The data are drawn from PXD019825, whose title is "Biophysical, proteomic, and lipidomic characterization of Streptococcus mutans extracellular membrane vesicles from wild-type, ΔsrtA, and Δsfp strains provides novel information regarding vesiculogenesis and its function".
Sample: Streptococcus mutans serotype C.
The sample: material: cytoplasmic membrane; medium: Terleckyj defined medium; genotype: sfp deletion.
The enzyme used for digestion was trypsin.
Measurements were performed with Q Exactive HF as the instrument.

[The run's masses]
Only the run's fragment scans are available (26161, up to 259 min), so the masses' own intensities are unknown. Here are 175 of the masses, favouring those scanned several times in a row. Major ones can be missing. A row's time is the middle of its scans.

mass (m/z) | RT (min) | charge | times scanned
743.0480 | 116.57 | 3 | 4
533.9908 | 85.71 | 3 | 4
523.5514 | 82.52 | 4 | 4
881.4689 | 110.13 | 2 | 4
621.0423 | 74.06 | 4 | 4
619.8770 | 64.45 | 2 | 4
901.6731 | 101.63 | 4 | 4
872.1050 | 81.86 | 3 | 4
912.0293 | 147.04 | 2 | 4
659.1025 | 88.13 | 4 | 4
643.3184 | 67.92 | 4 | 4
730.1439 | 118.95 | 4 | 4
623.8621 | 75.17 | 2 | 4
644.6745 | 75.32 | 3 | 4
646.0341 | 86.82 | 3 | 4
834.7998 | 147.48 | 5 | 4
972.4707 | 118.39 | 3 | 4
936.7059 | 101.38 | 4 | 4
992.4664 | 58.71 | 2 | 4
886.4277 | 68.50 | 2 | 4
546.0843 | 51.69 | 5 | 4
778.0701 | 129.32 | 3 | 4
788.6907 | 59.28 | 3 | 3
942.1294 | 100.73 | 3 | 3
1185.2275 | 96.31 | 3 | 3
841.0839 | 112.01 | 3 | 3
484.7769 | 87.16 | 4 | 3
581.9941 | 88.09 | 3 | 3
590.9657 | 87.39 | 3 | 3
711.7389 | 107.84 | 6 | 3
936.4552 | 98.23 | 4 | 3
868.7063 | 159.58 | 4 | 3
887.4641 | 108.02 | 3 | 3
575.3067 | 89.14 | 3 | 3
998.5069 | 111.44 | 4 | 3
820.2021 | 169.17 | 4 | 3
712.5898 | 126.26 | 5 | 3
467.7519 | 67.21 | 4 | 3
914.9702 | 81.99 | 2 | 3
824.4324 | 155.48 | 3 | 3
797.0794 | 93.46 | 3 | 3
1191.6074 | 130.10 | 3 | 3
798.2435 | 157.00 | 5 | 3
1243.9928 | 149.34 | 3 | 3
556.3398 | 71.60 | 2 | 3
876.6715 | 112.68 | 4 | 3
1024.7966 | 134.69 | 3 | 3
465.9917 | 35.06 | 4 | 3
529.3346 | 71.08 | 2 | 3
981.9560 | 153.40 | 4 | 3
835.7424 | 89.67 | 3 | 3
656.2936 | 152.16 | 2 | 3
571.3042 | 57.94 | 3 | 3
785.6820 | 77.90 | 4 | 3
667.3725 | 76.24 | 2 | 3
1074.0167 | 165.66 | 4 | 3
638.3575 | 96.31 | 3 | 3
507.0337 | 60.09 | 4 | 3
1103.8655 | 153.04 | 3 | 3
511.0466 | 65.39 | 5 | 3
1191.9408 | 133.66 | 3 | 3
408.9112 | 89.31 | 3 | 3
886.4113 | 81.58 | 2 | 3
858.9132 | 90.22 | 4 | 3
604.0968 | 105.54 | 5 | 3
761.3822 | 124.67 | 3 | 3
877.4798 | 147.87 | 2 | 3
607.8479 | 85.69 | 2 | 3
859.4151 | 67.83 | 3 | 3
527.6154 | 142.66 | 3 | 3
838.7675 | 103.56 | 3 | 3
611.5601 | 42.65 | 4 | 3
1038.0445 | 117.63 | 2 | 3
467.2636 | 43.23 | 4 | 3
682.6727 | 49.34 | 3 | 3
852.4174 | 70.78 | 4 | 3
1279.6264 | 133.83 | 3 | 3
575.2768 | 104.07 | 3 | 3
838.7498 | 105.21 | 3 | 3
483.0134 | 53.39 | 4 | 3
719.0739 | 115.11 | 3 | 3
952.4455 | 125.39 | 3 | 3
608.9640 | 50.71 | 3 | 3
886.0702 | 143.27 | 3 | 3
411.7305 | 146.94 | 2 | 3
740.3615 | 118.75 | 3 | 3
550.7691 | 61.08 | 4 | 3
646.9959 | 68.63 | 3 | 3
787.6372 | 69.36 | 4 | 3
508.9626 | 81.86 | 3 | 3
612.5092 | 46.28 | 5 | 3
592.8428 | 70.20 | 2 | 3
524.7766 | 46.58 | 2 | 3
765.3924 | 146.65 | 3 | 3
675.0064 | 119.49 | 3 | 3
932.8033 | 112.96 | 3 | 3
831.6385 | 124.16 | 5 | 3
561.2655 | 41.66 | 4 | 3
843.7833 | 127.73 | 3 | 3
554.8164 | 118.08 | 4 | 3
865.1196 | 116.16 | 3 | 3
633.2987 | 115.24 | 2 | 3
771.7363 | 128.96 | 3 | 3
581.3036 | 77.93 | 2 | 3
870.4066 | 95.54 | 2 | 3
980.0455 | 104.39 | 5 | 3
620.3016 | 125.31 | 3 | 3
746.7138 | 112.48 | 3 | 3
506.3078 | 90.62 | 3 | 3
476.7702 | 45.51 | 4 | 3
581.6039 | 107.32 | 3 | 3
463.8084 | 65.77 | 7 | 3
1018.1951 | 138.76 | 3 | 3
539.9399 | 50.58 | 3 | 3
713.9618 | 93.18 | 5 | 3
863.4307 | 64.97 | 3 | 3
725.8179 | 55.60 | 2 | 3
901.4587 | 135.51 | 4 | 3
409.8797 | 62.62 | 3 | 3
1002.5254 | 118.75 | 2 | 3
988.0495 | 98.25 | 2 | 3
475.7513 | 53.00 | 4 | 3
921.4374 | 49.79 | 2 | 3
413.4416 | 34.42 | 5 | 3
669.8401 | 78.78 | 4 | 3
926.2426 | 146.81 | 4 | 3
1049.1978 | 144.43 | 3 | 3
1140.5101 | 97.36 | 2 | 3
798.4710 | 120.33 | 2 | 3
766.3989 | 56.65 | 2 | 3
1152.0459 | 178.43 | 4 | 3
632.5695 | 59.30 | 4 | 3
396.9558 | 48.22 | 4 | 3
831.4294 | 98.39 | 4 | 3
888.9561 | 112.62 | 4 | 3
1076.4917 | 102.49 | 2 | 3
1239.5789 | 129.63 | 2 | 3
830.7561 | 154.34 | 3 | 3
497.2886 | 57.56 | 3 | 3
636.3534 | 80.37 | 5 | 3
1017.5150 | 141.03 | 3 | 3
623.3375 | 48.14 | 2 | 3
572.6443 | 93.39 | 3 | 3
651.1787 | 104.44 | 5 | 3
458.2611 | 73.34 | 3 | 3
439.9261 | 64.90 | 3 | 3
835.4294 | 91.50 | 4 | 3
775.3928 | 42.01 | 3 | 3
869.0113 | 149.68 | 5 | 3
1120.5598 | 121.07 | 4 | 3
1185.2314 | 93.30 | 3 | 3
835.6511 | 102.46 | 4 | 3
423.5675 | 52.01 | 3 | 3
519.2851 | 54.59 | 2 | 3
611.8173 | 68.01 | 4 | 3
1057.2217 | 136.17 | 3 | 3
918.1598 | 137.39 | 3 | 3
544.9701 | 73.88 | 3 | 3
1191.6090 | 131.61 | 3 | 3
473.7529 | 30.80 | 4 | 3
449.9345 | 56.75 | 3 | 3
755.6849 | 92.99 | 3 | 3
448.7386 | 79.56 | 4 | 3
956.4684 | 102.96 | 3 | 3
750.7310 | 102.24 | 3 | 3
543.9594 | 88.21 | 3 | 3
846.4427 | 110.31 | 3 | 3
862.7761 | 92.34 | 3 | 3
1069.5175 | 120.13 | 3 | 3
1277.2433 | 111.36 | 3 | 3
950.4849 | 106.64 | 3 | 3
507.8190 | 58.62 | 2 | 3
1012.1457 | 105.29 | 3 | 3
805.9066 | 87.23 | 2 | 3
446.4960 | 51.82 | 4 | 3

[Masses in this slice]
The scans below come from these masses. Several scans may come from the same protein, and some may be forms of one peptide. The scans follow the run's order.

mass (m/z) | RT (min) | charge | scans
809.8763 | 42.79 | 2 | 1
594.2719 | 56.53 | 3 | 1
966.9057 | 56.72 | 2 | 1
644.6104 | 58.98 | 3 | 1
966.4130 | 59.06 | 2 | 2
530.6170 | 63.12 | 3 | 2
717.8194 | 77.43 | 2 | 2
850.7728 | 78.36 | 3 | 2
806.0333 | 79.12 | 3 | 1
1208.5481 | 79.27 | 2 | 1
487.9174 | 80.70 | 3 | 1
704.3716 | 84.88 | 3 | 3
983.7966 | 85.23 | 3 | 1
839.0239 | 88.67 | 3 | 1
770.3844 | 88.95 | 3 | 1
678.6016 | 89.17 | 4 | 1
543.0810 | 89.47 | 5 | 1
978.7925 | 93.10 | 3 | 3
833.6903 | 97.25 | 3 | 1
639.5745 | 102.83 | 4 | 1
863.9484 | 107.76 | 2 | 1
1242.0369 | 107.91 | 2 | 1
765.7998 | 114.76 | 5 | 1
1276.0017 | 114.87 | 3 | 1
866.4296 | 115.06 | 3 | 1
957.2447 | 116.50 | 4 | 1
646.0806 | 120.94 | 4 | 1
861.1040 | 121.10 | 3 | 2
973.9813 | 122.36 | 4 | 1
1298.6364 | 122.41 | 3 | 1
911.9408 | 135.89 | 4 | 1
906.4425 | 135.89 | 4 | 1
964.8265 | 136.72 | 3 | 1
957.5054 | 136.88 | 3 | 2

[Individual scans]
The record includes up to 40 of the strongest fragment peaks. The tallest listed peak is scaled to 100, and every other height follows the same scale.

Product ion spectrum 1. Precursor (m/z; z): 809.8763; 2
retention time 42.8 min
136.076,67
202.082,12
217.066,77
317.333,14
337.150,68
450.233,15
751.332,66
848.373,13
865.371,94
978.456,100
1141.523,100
Assignments: 751.332 = y8; 865.371 = y9; 978.456 = y10; 1141.523 = y11; 202.082 = b3; 136.076 = imm(Y)
Best match: SGGYLYLNGSSGSNSR
Confidence: 90%

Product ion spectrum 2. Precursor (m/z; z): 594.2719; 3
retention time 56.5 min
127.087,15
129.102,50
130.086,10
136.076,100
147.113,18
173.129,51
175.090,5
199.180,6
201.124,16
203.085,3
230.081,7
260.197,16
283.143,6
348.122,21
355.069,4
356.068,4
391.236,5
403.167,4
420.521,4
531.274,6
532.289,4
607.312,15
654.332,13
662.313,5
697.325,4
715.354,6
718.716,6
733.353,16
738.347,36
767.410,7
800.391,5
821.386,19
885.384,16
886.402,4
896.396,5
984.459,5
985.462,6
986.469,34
Assignments: 147.113 = y1; 260.197 = y2; 391.236 = y3; 607.312 = y5; 738.347 = y6; 885.384 = y7; 203.085 = b2; 662.313 = b6; 733.353 = b7; 129.102 = y1-H2O; 130.086 = y1-NH3; 821.386 = y7-CH4SO; 715.354 = b7-H2O; 175.090 = a2; 348.122 = int. MTD; 136.076 = imm(Y)
Best match: AMKETTAYM[Oxidation]MTDMLK
Confidence: 95%
Other contenders: AMKETTAYMM[Oxidation]TDMLK - 5%
Positional isomers that this scan does not fully resolve.

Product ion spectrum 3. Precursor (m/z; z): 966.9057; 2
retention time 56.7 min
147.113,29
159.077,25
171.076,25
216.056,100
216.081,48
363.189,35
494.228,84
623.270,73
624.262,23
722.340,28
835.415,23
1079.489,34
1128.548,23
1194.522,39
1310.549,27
Assignments: 147.113 = y1; 363.189 = y3; 494.228 = y4; 623.270 = y5; 722.340 = y6; 835.415 = y7; 1079.489 = y9; 1194.522 = y10; 159.077 = b2; 624.262 = b6; 1310.549 = b12
Best match: TGTSNYDDN[Deamidated]ELVEMSEK
Confidence: 95%

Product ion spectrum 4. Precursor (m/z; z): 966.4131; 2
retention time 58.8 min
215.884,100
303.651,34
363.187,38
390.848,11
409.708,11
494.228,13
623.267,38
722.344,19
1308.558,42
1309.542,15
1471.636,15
Against scan 3, the neutral mass is about 0.99 Da lighter. Recurring here: scan 3's y3, y4, y5 and y6. Moved by the same mass: scan 3's b12 to 1309.542.
Assignments: 363.187 = y3; 494.228 = y4; 623.267 = y5; 722.344 = y6; 1308.558 = y11; 1471.636 = y12; 1309.542 = b12
Best match: TGTSNYDDNELVEMSEK
Confidence: 90%

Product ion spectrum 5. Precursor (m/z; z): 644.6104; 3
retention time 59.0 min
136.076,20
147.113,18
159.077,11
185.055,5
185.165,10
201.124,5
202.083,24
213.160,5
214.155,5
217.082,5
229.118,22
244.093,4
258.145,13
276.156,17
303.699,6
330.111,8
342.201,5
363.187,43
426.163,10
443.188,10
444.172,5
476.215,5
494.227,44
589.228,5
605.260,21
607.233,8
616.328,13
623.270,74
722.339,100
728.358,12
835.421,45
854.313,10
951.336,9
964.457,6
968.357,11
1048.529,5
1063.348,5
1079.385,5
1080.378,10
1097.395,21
The same neutral mass as scan 4, in a different charge state and at about the same time. Shared peaks include scan 4's y3, y4, y5 and y6.
Assignments: 147.113 = y1; 276.156 = y2; 363.187 = y3; 494.227 = y4; 623.270 = y5; 722.339 = y6; 835.421 = y7; 964.457 = y8; 159.077 = b2; 854.313 = b8; 968.357 = b9; 1097.395 = b10; 258.145 = y2-H2O; 476.215 = y4-H2O; 605.260 = y5-H2O; 443.188 = b5-H2O; 444.172 = b5-NH3; 607.233 = b6-NH3; 951.336 = b9-NH3; 1079.385 = b10-H2O; 1080.378 = b10-NH3; 185.165 = int. LV-CO; 201.124 = int. VE-CO; 202.083 = int. SN; 213.160 = int. LV; 217.082 = int. SE; 229.118 = int. VE; 244.093 = int. NE; 342.201 = int. ELV; 136.076 = imm(Y)
Best match: TGTSNYDDNELVEMSEK
Confidence: 99%

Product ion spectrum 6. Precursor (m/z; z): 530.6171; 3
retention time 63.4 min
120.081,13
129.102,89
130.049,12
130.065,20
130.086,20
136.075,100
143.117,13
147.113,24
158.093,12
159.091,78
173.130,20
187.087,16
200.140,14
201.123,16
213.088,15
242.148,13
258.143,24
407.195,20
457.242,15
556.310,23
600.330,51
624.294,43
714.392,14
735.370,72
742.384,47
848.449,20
Assignments: 147.113 = y1; 407.195 = y3; 735.370 = y6; 848.449 = y7; 200.140 = b2; 457.242 = b4; 556.310 = b5; 742.384 = b6; 129.102 = y1-H2O; 130.086 = y1-NH3; 258.143 = y2-H2O; 714.392 = a6; 173.130 = int. LS-CO; 201.123 = int. LS; 242.148 = int. LQ; 159.091 = imm(W)
Best match: KAQEVWLSLQMEK
Confidence: 99%

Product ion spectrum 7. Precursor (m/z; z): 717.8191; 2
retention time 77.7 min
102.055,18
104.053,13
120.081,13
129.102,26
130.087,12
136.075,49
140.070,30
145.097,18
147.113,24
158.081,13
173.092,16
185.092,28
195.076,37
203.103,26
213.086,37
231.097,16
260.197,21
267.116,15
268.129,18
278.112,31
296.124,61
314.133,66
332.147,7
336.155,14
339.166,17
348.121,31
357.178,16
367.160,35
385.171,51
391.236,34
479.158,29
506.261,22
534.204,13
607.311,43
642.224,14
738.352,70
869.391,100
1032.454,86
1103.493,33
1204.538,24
Against scan 2, the neutral mass is about 346.17 Da lighter. Recurring here: that scan's y1, y2, y3, y5 and y6.
Assignments: 147.113 = y1; 260.197 = y2; 391.236 = y3; 506.261 = y4; 607.311 = y5; 738.352 = y6; 869.391 = y7; 1032.454 = y8; 1103.493 = y9; 1204.538 = y10; 231.097 = b2; 332.147 = b3; 129.102 = y1-H2O; 130.087 = y1-NH3; 213.086 = b2-H2O; 314.133 = b3-H2O; 385.171 = b4-H2O; 102.055 = a1; 203.103 = a2; 145.097 = int. TA-CO; 173.092 = int. TA; 336.155 = int. TAY; 348.121 = int. MTD; 104.053 = imm(M); 136.075 = imm(Y)
Best match: ETTAYMMTDMLK
Confidence: 99%

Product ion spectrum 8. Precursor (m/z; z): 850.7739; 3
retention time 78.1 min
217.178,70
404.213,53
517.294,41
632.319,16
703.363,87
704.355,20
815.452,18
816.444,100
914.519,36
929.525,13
Assignments: 404.213 = y4; 517.294 = y5; 632.319 = y6; 703.363 = y7; 816.444 = y8; 929.525 = y9; 815.452 = b8; 914.519 = b9
Best match: LKATNSSLVYDSNNNLIADLGAEK
Confidence: 90%

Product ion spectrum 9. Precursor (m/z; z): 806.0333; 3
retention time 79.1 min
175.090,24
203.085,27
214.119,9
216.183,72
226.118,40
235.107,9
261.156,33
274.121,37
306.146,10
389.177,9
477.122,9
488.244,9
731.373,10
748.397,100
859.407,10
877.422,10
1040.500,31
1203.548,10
Assignments: 261.156 = y2; 748.397 = y6; 1040.500 = y8; 203.085 = b2; 274.121 = b3; 731.373 = y6-NH3; 175.090 = a2; 214.119 = int. VN; 226.118 = int. PQ; 235.107 = int. AY; 306.146 = int. AAY
Best match: MAAAYAAFSNGGTYYEPQYVNK
Confidence: 90%

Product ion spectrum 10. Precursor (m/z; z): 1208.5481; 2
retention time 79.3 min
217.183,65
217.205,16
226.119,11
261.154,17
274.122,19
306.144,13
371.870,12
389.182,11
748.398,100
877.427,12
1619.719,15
Same neutral mass as scan 9, at another charge and at about the same time. Recurring here: scan 9's b3, y2 and y6.
Assignments: 261.154 = y2; 748.398 = y6; 877.427 = y7; 1619.719 = y14; 274.122 = b3; 226.119 = int. PQ; 306.144 = int. AAY; 389.182 = int. PQY
Best match: MAAAYAAFSNGGTYYEPQYVNK
Confidence: 60%

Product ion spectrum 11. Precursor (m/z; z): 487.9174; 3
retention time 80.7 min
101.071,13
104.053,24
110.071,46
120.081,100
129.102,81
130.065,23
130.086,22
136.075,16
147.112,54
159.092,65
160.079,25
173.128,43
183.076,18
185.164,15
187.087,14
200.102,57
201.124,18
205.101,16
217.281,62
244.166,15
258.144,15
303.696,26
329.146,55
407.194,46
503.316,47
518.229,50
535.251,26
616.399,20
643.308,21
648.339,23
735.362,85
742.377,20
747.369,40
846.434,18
Against scan 6, the neutral mass is about 128.10 Da lighter. The peaks in common include scan 6's y1, y3 and y6. Shifted by that mass: that scan's b4 to 329.146 (b3 here).
Assignments: 147.112 = y1; 407.194 = y3; 535.251 = y4; 648.339 = y5; 735.362 = y6; 200.102 = b2; 329.146 = b3; 129.102 = y1-H2O; 130.086 = y1-NH3; 258.144 = y2-H2O; 518.229 = y4-NH3; 183.076 = b2-NH3; 173.128 = int. LS-CO; 201.124 = int. LS; 101.071 = imm(Q); 104.053 = imm(M); 159.092 = imm(W)
Best match: AQEVWLSLQMEK
Confidence: 99%

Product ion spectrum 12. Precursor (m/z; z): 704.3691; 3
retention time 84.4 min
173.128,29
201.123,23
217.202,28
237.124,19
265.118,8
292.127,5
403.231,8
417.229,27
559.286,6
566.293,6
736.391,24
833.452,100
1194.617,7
Assignments: 403.231 = y4; 566.293 = y5; 833.452 = y8; 417.229 = y8++; 201.123 = b2; 736.391 = b7; 173.128 = a2; 237.124 = int. TY-CO; 265.118 = int. TY; 292.127 = int. YQ; 559.286 = int. PGLYQ
Best match: TVLTYGTGTEAAIPGLYQAGK
Confidence: 90%

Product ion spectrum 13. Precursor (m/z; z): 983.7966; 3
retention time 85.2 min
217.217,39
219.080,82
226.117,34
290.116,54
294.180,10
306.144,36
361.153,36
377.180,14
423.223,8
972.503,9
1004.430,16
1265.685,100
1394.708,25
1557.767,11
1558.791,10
Assignments: 294.180 = y2; 423.223 = y3; 1265.685 = y10; 219.080 = b2; 290.116 = b3; 361.153 = b4; 226.117 = b3-CH4SO; 306.144 = int. AAY; 377.180 = int. YVN
Best match: M[Oxidation]AAAYAAFSNGGTYYEPQYVNKIEFK
Confidence: 90%

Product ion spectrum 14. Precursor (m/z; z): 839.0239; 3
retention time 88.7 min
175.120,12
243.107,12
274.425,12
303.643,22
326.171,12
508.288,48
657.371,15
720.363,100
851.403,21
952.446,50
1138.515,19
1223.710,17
Assignments: 175.120 = y1; 508.288 = y4; 720.363 = y6; 851.403 = y7; 952.446 = y8; 1138.515 = y9; 303.643 = y5-NH3++
Best match: TM[Oxidation]M[Oxidation]AYLSSSGNSDWTMPDGLYR
Confidence: 90%

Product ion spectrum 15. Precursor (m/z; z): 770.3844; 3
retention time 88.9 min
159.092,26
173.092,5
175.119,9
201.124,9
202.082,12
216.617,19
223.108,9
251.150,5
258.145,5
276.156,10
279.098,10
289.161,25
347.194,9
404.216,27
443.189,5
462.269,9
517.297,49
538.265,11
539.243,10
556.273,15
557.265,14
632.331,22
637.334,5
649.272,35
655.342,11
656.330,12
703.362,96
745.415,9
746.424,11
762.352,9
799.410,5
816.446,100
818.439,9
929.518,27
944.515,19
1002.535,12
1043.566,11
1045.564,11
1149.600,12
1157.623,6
Compared with scan 8, the neutral mass is about 241.17 Da lighter. The peaks in common include scan 8's y4, y5, y6, y7, y8 and y9.
Assignments: 276.156 = y2; 347.194 = y3; 404.216 = y4; 517.297 = y5; 632.331 = y6; 703.362 = y7; 816.446 = y8; 929.518 = y9; 1043.566 = y10; 1157.623 = y11; 173.092 = b2; 258.145 = y2-H2O; 799.410 = y8-NH3; 443.189 = b5-H2O; 556.273 = b6-H2O; 557.265 = b6-NH3; 655.342 = b7-H2O; 656.330 = b7-NH3; 201.124 = int. SL; 202.082 = int. NS; 279.098 = int. YD
Best match: ATNSSLVYDSNNNLIADLGAEK
Confidence: 90%

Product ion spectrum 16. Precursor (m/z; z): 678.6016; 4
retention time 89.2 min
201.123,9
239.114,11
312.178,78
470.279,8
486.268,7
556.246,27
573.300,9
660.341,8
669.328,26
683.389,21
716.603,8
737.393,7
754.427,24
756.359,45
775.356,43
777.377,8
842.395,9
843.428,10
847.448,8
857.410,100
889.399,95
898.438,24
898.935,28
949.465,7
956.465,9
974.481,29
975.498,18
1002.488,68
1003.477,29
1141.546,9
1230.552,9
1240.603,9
Assignments: 312.178 = y2; 556.246 = y4; 669.328 = y5; 756.359 = y6; 857.410 = y7; 956.465 = y8; 1141.546 = y10; 486.268 = b4; 573.300 = b5; 660.341 = b6; 775.356 = b7; 889.399 = b8; 1002.488 = b9; 201.123 = int. SI; 470.279 = int. IPMK; 683.389 = int. PMKLVN
Best match: RESISSDNIPMKLVNAVTSIEDHR
Confidence: 99%

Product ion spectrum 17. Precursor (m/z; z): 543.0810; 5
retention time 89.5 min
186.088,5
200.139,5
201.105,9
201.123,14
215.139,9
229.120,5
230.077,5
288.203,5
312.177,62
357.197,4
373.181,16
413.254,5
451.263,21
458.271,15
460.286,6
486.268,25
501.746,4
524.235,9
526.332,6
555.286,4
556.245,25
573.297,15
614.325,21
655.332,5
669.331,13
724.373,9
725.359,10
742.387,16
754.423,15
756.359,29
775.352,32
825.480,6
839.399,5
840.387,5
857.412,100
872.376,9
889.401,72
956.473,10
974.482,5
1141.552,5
Same neutral mass as scan 16, at another charge and at about the same time. Shared peaks include that scan's b8, y2, y4, y5, y6, y7, y8 and y10.
Assignments: 312.177 = y2; 556.245 = y4; 186.088 = y4+++; 669.331 = y5; 756.359 = y6; 857.412 = y7; 956.473 = y8; 1141.552 = y10; 373.181 = b3; 486.268 = b4; 573.297 = b5; 775.352 = b7; 889.401 = b8; 501.746 = b9++; 839.399 = y7-H2O; 840.387 = y7-NH3; 555.286 = b5-H2O; 872.376 = b8-NH3; 458.271 = a4; 201.123 = int. SI; 230.077 = int. DN; 357.197 = int. PMK
Best match: RESISSDNIPMKLVNAVTSIEDHR
Confidence: 99%

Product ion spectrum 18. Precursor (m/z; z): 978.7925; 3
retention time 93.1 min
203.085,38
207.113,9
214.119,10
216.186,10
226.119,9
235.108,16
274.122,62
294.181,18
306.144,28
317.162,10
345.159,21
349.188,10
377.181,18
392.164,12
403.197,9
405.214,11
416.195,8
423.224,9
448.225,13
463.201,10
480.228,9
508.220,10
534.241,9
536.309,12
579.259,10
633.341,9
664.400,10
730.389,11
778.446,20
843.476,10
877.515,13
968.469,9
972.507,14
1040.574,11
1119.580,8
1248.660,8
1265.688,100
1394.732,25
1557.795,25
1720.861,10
Relative to scan 13, the neutral mass is about 15.01 Da lighter. The peaks in common include that scan's y2, y3 and y10.
Assignments: 294.181 = y2; 423.224 = y3; 536.309 = y4; 664.400 = y5; 778.446 = y6; 877.515 = y7; 1040.574 = y8; 1265.688 = y10; 633.341 = y10++; 1394.732 = y11; 1557.795 = y12; 1720.861 = y13; 968.469 = y16++; 203.085 = b2; 274.122 = b3; 345.159 = b4; 508.220 = b5; 579.259 = b6; 405.214 = y3-H2O; 1248.660 = y10-NH3; 317.162 = a4; 480.228 = a5; 207.113 = int. AY-CO; 214.119 = int. VN; 226.119 = int. PQ; 235.108 = int. AY; 306.144 = int. AAY; 377.181 = int. YVN; 730.389 = int. PQYVNK
Best match: MAAAYAAFSN[Deamidated]GGTYYEPQYVNKIEFK
Confidence: 90%

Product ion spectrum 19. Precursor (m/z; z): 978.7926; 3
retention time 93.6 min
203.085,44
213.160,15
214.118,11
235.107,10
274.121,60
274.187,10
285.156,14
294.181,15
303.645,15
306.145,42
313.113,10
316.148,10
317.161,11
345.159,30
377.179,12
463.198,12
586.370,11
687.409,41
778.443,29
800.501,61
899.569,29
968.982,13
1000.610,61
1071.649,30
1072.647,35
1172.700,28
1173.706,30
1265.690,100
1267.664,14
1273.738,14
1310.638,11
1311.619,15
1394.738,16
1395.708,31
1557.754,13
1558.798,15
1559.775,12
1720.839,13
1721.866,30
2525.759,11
The same precursor as scan 18. The peaks in common include that scan's b2, b3, b4, y2, y6, y10 and y11.
Assignments: 294.181 = y2; 778.443 = y6; 1265.690 = y10; 1394.738 = y11; 203.085 = b2; 274.121 = b3; 345.159 = b4; 317.161 = a4; 214.118 = int. AAA; 306.145 = int. AAY; 377.179 = int. YVN
Best match: MAAAYAAFSN[Deamidated]GGTYYEPQYVNKIEFK
Confidence: 70%
Other contenders: MAAAYAAFSNGGTYYEPQYVNKIEFK isolated at M+1 - 5%

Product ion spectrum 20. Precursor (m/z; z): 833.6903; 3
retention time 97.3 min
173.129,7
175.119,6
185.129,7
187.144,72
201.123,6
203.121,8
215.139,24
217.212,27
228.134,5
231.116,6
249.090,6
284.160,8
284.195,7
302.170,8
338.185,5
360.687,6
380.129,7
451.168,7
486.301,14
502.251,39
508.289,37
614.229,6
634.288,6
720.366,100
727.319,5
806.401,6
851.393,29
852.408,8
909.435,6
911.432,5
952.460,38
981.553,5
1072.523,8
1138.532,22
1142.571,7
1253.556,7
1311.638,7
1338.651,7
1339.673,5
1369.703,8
Relative to scan 14, this peptide measures about 16.00 Da lighter. Shared peaks include that scan's y1, y4, y6, y7, y8 and y9.
Assignments: 175.119 = y1; 338.185 = y2; 508.289 = y4; 720.366 = y6; 360.687 = y6++; 851.393 = y7; 952.460 = y8; 1138.532 = y9; 1253.556 = y10; 249.090 = b2; 380.129 = b3; 451.168 = b4; 614.229 = b5; 727.319 = b6; 173.129 = int. LS-CO; 201.123 = int. LS
Best match: TM[Oxidation]MAYLSSSGNSDWTMPDGLYR
Confidence: 85%
Other contenders: TMM[Oxidation]AYLSSSGNSDWTMPDGLYR - 10%
Positional isomers that this scan does not fully resolve.

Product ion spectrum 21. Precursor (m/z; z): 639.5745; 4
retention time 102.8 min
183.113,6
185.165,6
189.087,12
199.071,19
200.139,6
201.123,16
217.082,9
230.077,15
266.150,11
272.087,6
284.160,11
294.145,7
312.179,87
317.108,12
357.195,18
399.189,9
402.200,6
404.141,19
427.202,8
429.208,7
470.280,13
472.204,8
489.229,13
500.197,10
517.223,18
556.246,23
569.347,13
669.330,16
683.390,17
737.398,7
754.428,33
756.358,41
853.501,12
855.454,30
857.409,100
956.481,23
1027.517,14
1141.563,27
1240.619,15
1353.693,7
Compared with scan 17, the neutral mass is about 156.10 Da lighter. The peaks in common include scan 17's y2, y4, y5, y6, y7, y8 and y10. Shifted by that mass: scan 17's b3 to 217.082 (b2 here).
Assignments: 312.179 = y2; 427.202 = y3; 556.246 = y4; 669.330 = y5; 756.358 = y6; 857.409 = y7; 429.208 = y7++; 956.481 = y8; 1027.517 = y9; 1141.563 = y10; 1240.619 = y11; 1353.693 = y12; 855.454 = y15++; 217.082 = b2; 199.071 = b2-H2O; 399.189 = b4-H2O; 189.087 = a2; 183.113 = int. SI-H2O; 201.123 = int. SI; 230.077 = int. DN; 317.108 = int. SDN; 357.195 = int. PMK; 404.141 = int. SSDN; 470.280 = int. IPMK; 569.347 = int. PMKLV; 683.390 = int. PMKLVN
Best match: ESISSDNIPMKLVNAVTSIEDHR
Confidence: 99%

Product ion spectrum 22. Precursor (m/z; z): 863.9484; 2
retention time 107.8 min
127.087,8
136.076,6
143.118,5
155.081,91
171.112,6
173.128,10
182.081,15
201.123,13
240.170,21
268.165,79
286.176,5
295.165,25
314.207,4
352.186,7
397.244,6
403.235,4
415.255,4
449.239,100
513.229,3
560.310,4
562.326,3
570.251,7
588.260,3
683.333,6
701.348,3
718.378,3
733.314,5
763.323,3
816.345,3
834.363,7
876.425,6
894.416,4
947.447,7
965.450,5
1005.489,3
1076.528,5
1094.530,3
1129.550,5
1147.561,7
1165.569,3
Assignments: 182.081 = y1; 295.165 = y2; 352.186 = y3; 449.239 = y4; 562.326 = y5; 201.123 = b2; 314.207 = b3; 415.255 = b4; 1094.530 = b11; 1165.569 = b12; 397.244 = b4-H2O; 560.310 = b5-H2O; 718.378 = b7-H2O; 1005.489 = b10-H2O; 1076.528 = b11-H2O; 1147.561 = b12-H2O; 173.128 = a2; 127.087 = int. PG-CO; 143.118 = int. GL-CO; 155.081 = int. PG; 171.112 = int. GL; 268.165 = int. IPG; 136.076 = imm(Y)
Best match: TVLTYGTGTEAAIPGLY
Confidence: 99%

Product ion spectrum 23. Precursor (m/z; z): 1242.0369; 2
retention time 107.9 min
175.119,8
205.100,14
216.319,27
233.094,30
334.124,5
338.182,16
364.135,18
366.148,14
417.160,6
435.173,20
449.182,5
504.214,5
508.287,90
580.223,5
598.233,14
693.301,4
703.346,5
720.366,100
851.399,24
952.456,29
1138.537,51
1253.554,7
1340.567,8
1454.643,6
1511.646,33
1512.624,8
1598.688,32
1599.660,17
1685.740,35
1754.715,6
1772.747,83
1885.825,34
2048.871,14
Compared with scan 20, this peptide measures about 15.99 Da lighter. Recurring here: that scan's y1, y2, y4, y6, y7, y8, y9 and y10. Shifted by that mass: scan 20's b2 to 233.094, b3 to 364.135, b4 to 435.173, b5 to 598.233.
Assignments: 175.119 = y1; 338.182 = y2; 508.287 = y4; 720.366 = y6; 851.399 = y7; 952.456 = y8; 1138.537 = y9; 1253.554 = y10; 1340.567 = y11; 1454.643 = y12; 1511.646 = y13; 1598.688 = y14; 1685.740 = y15; 1772.747 = y16; 1885.825 = y17; 2048.871 = y18; 233.094 = b2; 364.135 = b3; 435.173 = b4; 598.233 = b5; 703.346 = y6-NH3; 1754.715 = y16-H2O; 417.160 = b4-H2O; 580.223 = b5-H2O; 693.301 = b6-H2O; 205.100 = a2; 334.124 = int. MMA; 366.148 = int. MAY
Best match: TMMAYLSSSGNSDWTMPDGLYR
Confidence: 99%

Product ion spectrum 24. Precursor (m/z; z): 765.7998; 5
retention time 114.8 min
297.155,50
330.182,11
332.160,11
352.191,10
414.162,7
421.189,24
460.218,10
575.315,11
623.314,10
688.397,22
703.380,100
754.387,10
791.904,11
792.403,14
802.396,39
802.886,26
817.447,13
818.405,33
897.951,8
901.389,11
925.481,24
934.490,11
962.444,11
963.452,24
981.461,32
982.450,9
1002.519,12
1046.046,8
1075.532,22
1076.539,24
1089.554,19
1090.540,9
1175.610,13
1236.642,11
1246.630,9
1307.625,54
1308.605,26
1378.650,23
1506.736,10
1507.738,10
Assignments: 703.380 = y6; 352.191 = y6++; 818.405 = y7; 981.461 = y8; 1307.625 = y11; 1378.650 = y12; 1506.736 = y13; 802.396 = y14++; 1246.630 = y34+++; 414.162 = b3; 791.904 = b14++; 934.490 = b17++; 963.452 = y8-H2O; 925.481 = b17-H2O++; 1046.046 = b20-H2O++; 297.155 = int. PQA; 332.160 = int. PYA; 460.218 = int. PYAQ; 623.314 = int. PQAPTQ; 792.403 = b14++ 13C; 1507.738 = y13 13C
Best match: SYYGKDLKDLSIAQLATLAGIPQAPTQYDPYAQPK
Confidence: 90%

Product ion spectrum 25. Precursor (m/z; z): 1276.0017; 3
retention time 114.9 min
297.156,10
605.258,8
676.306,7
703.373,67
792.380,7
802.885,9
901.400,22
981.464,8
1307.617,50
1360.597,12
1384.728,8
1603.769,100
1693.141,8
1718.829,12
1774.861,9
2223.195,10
Assignments: 703.373 = y6; 981.464 = y8; 1307.617 = y11; 1603.769 = y14; 297.156 = int. PQA; 605.258 = int. PTQYD
Best match: SYYGKDLKDLSIAQLATLAGIPQAPTQYDPYAQPK isolated at M+1
Confidence: 55%

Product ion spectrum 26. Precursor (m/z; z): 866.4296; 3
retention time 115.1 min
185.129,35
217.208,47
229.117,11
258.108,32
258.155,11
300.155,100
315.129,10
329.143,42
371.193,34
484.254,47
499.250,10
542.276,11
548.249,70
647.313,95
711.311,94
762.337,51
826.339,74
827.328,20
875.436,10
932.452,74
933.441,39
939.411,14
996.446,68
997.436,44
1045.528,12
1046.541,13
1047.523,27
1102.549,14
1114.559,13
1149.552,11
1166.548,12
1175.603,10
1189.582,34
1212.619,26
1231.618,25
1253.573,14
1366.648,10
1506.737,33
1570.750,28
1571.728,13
Assignments: 548.249 = y4; 711.311 = y5; 826.339 = y6; 939.411 = y7; 996.446 = y8; 1166.548 = y10; 1253.573 = y11; 1366.648 = y12; 1570.750 = y14; 185.129 = b2; 300.155 = b3; 371.193 = b4; 499.250 = b6; 1231.618 = b13; 258.155 = y2-CH4SO; 484.254 = y4-CH4SO; 647.313 = y5-CH4SO; 762.337 = y6-CH4SO; 1045.528 = y9-CH4SO; 1102.549 = y10-CH4SO; 1189.582 = y11-CH4SO; 229.117 = int. ID; 258.108 = int. DAA; 315.129 = int. DAAG
Best match: AIDAAGLDTAKGFLSGLGIDYPEM[Oxidation]R
Confidence: 90%

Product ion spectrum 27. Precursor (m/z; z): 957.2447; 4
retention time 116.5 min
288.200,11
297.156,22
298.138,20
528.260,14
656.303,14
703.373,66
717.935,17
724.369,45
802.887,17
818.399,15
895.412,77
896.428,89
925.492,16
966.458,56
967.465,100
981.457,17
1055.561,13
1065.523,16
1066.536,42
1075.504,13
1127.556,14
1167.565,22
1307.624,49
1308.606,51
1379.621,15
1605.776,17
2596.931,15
Assignments: 703.373 = y6; 818.399 = y7; 981.457 = y8; 1308.606 = y11; 1379.621 = y12; 802.887 = y14++; 925.492 = b17-H2O++; 297.156 = int. PQA
Best match: SYYGKDLKDLSIAQLATLAGIPQAPTQ[Deamidated]YDPYAQPK
Confidence: 30%
Other contenders: SYYGKDLKDLSIAQ[Deamidated]LATLAGIPQAPTQYDPYAQPK - 10%; SYYGKDLKDLSIAQLATLAGIPQ[Deamidated]APTQYDPYAQPK - 10%; SYYGKDLKDLSIAQLATLAGIPQAPTQYDPYAQPK isolated at M+1 - 5%

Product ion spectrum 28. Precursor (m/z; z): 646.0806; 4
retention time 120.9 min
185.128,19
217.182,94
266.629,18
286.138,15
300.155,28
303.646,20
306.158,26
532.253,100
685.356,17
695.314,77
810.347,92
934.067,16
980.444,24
Compared with scan 26, this peptide measures about 15.97 Da lighter. Recurring here: scan 26's b2 and b3. Moved by the same mass: scan 26's y6 to 810.347.
Assignments: 306.158 = y2; 532.253 = y4; 266.629 = y4++; 695.314 = y5; 810.347 = y6; 980.444 = y8; 185.128 = b2; 300.155 = b3; 286.138 = int. GLD
Best match: AIDAAGLDTAKGFLSGLGIDYPEMR
Confidence: 90%

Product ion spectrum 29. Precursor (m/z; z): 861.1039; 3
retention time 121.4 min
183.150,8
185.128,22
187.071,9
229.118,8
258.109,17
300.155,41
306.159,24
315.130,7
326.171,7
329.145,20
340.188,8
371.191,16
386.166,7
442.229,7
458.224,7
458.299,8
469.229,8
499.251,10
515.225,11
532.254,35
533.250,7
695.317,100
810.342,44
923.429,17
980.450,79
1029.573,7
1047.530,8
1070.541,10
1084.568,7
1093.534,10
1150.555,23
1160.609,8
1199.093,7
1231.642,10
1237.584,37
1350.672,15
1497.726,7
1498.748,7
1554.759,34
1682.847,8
The same neutral mass as scan 28, at another charge and at about the same time. Shared peaks include that scan's b2, b3, y2, y4, y5, y6 and y8.
Assignments: 306.159 = y2; 532.254 = y4; 695.317 = y5; 810.342 = y6; 923.429 = y7; 980.450 = y8; 1093.534 = y9; 1150.555 = y10; 1237.584 = y11; 1350.672 = y12; 1497.726 = y13; 1554.759 = y14; 1682.847 = y15; 1070.541 = y20++; 1199.093 = y23++; 185.128 = b2; 300.155 = b3; 371.191 = b4; 442.229 = b5; 499.251 = b6; 1084.568 = b12; 515.225 = y4-NH3; 187.071 = int. DA; 229.118 = int. ID; 258.109 = int. DAA; 315.130 = int. DAAG
Best match: AIDAAGLDTAKGFLSGLGIDYPEMR
Confidence: 99%

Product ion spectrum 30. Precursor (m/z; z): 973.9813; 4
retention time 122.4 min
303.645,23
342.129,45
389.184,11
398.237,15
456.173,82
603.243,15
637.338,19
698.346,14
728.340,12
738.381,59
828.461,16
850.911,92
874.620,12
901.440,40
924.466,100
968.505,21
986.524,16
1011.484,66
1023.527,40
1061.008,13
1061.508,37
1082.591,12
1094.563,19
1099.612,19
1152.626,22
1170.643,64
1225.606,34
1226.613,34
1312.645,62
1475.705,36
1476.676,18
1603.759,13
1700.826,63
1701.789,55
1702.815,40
Assignments: 637.338 = y5; 738.381 = y6; 924.466 = y7; 1023.527 = y8; 1094.563 = y9; 1225.606 = y10; 1312.645 = y11; 1475.705 = y12; 1603.759 = y13; 1700.826 = y14; 850.911 = y14++; 901.440 = y15++; 1011.484 = y17++; 1061.008 = y18++; 398.237 = b4; 828.461 = b8; 986.524 = b10; 1099.612 = b11; 1170.643 = b12; 698.346 = b7-NH3; 968.505 = b10-H2O; 1082.591 = b11-NH3; 1152.626 = b12-H2O; 342.129 = int. PDE; 389.184 = int. SMAV; 456.173 = int. PDEN; 1226.613 = y10 13C
Best match: LGINPYGLGTIAPDENFVGYTPQYSMAVWTGYKNR
Confidence: 99%

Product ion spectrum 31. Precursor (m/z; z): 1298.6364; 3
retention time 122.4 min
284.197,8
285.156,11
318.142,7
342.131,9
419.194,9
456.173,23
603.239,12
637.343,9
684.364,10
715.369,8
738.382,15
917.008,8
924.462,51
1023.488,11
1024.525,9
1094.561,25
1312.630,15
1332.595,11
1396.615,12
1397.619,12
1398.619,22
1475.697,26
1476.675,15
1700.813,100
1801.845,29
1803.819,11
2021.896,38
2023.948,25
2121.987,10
Assignments: 637.343 = y5; 738.382 = y6; 924.462 = y7; 1094.561 = y9; 1312.630 = y11; 1475.697 = y12; 1700.813 = y14; 1801.845 = y15; 1397.619 = y24++; 284.197 = b3; 715.369 = b7; 318.142 = int. PYG; 603.239 = int. PDENF
Best match: LGINPYGLGTIAPDENFVGYTPQYSMAVWTGYKNR isolated at M+1
Confidence: 85%

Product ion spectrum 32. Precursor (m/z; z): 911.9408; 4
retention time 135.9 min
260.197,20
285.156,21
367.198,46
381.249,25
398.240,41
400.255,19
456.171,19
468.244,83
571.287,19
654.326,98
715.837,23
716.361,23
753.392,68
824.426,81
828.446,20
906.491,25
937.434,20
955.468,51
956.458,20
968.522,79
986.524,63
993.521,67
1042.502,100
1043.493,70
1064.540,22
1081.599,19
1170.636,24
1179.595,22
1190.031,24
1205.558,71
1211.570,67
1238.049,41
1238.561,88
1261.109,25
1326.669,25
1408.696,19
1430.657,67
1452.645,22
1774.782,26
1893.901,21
Assignments: 367.198 = y3; 468.244 = y4; 654.326 = y5; 753.392 = y6; 824.426 = y7; 955.468 = y8; 1042.502 = y9; 1205.558 = y10; 1430.657 = y12; 715.837 = y12++; 1238.049 = y21++; 398.240 = b4; 828.446 = b8; 986.524 = b10; 1170.636 = b12; 1893.901 = b18; 968.522 = b10-H2O; 1081.599 = b11-H2O; 285.156 = int. GIN; 1238.561 = y21++ 13C
Best match: LGINPYGLGTIAPDENFVGYTPQYSMAVWTGYK + a sodium ion in place of a proton (+21.982 Da) (site open)
Confidence: 40%

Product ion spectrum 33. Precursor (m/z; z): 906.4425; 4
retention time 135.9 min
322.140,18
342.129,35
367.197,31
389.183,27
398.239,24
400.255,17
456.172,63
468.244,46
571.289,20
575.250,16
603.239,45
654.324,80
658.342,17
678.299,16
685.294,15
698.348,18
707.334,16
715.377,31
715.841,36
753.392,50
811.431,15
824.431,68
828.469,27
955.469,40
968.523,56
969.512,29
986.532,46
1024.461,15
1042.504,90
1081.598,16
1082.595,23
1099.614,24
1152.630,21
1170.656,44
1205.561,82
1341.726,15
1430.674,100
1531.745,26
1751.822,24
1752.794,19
Compared with scan 30, this peptide measures about 270.16 Da lighter. Shared peaks include scan 30's b4, b8, b10, b11 and b12. Shifted by that mass: that scan's y7 to 654.324 (y5 here), y10 to 955.469 (y8 here), y11 to 1042.504 (y9 here), y12 to 1205.561 (y10 here), y14 to 1430.674 (y12 here).
Assignments: 367.197 = y3; 468.244 = y4; 654.324 = y5; 753.392 = y6; 824.431 = y7; 955.469 = y8; 1042.504 = y9; 1205.561 = y10; 1430.674 = y12; 715.841 = y12++; 1751.822 = y15; 398.239 = b4; 715.377 = b7; 828.469 = b8; 986.532 = b10; 1099.614 = b11; 1170.656 = b12; 707.334 = y12-NH3++; 698.348 = b7-NH3; 811.431 = b8-NH3; 968.523 = b10-H2O; 969.512 = b10-NH3; 1081.598 = b11-H2O; 1082.595 = b11-NH3; 1152.630 = b12-H2O; 322.140 = int. GYT; 342.129 = int. PDE; 389.183 = int. PQY; 456.172 = int. PDEN; 603.239 = int. PDENF
Best match: LGINPYGLGTIAPDENFVGYTPQYSMAVWTGYK
Confidence: 99%

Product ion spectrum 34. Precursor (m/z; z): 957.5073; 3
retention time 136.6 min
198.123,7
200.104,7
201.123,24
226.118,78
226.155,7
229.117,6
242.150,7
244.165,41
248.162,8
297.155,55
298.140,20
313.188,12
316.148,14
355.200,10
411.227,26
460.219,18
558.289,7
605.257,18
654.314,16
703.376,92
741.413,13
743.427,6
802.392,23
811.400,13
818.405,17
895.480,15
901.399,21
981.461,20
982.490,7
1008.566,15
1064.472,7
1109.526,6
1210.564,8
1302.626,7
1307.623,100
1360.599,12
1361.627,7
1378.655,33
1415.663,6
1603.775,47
Relative to scan 24, this peptide measures about 954.46 Da lighter. The peaks in common include scan 24's y6, y7, y8, y11, y12 and y14++.
Assignments: 244.165 = y2; 703.376 = y6; 818.405 = y7; 981.461 = y8; 1109.526 = y9; 1210.564 = y10; 1307.623 = y11; 654.314 = y11++; 1378.655 = y12; 1603.775 = y14; 802.392 = y14++; 229.117 = b2; 316.148 = b3; 741.413 = b7; 226.155 = y2-H2O; 355.200 = y3-NH3; 1361.627 = y12-NH3; 298.140 = b3-H2O; 411.227 = b4-H2O; 895.480 = b9-H2O; 1008.566 = b10-H2O; 201.123 = a2; 198.123 = int. PQ-CO; 200.104 = int. AQ; 226.118 = int. PQ; 242.150 = int. QL; 297.155 = int. PQA; 313.188 = int. IAQ; 460.219 = int. PYAQ; 605.257 = int. PTQYD
Best match: DLSIAQLATLAGIPQAPTQYDPYAQPK
Confidence: 90%

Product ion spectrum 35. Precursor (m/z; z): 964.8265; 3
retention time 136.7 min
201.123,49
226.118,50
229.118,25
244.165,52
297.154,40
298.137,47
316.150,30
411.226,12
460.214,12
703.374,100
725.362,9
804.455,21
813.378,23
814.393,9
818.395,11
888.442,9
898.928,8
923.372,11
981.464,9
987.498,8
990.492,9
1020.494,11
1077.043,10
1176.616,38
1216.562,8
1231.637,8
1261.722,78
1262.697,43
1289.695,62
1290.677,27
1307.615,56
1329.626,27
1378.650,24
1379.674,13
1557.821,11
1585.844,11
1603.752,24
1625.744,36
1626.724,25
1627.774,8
Assignments: nothing assigned
Best match: unidentified

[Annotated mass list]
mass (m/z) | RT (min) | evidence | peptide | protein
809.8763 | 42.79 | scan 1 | SGGYLYLNGSSGSNSR | pbp1a
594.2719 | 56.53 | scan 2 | AMKETTAYM[Oxidation]MTDMLK (site uncertain) | pbp1a
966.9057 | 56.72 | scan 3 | TGTSNYDDN[Deamidated]ELVEMSEK | pbp1a
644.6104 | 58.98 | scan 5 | TGTSNYDDNELVEMSEK | pbp1a
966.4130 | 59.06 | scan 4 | TGTSNYDDNELVEMSEK | pbp1a
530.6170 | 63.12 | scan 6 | KAQEVWLSLQMEK | pbp1a
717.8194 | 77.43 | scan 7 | ETTAYMMTDMLK | pbp1a
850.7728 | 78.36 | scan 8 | LKATNSSLVYDSNNNLIADLGAEK | pbp1a
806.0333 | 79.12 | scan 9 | MAAAYAAFSNGGTYYEPQYVNK | pbp1a
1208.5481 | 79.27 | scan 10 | MAAAYAAFSNGGTYYEPQYVNK (uncertain) | pbp1a, if the peptide is right
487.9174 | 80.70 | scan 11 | AQEVWLSLQMEK | pbp1a
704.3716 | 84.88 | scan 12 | TVLTYGTGTEAAIPGLYQAGK | pbp1a
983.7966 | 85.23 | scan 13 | M[Oxidation]AAAYAAFSNGGTYYEPQYVNKIEFK | pbp1a
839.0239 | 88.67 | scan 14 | TM[Oxidation]M[Oxidation]AYLSSSGNSDWTMPDGLYR | pbp1a
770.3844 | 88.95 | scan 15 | ATNSSLVYDSNNNLIADLGAEK | pbp1a
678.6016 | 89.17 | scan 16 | RESISSDNIPMKLVNAVTSIEDHR | pbp1a
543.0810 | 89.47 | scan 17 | RESISSDNIPMKLVNAVTSIEDHR | pbp1a
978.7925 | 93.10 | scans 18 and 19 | MAAAYAAFSN[Deamidated]GGTYYEPQYVNKIEFK | pbp1a
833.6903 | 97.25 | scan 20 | TM[Oxidation]MAYLSSSGNSDWTMPDGLYR (site uncertain) | pbp1a
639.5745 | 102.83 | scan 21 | ESISSDNIPMKLVNAVTSIEDHR | pbp1a
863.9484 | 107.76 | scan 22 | TVLTYGTGTEAAIPGLY | pbp1a
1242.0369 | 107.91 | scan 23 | TMMAYLSSSGNSDWTMPDGLYR | pbp1a
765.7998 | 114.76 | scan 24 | SYYGKDLKDLSIAQLATLAGIPQAPTQYDPYAQPK | pbp1a
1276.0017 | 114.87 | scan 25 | SYYGKDLKDLSIAQLATLAGIPQAPTQYDPYAQPK isolated at M+1 (uncertain) | pbp1a, if the peptide is right
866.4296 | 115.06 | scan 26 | AIDAAGLDTAKGFLSGLGIDYPEM[Oxidation]R | a variant or close relative of pbp1a
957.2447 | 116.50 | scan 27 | SYYGKDLKDLSIAQLATLAGIPQAPTQ[Deamidated]YDPYAQPK (only a guess) | pbp1a, if the peptide is right
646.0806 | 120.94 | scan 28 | AIDAAGLDTAKGFLSGLGIDYPEMR | a variant or close relative of pbp1a
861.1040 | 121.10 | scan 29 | AIDAAGLDTAKGFLSGLGIDYPEMR | a variant or close relative of pbp1a
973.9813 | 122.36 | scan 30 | LGINPYGLGTIAPDENFVGYTPQYSMAVWTGYKNR | pbp1a
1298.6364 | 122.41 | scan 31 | LGINPYGLGTIAPDENFVGYTPQYSMAVWTGYKNR isolated at M+1 | pbp1a
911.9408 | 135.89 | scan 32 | LGINPYGLGTIAPDENFVGYTPQYSMAVWTGYK, carrying a sodium ion in place of a proton (+21.982 Da) at an undetermined site (only a guess) | pbp1a, if the peptide is right
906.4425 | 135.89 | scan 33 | LGINPYGLGTIAPDENFVGYTPQYSMAVWTGYK | pbp1a
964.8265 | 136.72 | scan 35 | no label | -
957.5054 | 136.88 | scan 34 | DLSIAQLATLAGIPQAPTQYDPYAQPK | pbp1a

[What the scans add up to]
- Scans 1, 2, 3, 4, 5, 6, 7, 8, 9, 11, 12, 13, 14, 15, 16, 17, 18, 20, 21, 22, 23, 24, 26, 28, 29, 30, 31, 33 and 34: 20 peptides of Penicillin-binding protein PBP1A (pbp1a, A0AAX1K0V0) or of its close relatives. Scans 10, 19, 25, 27 and 32 may belong here too.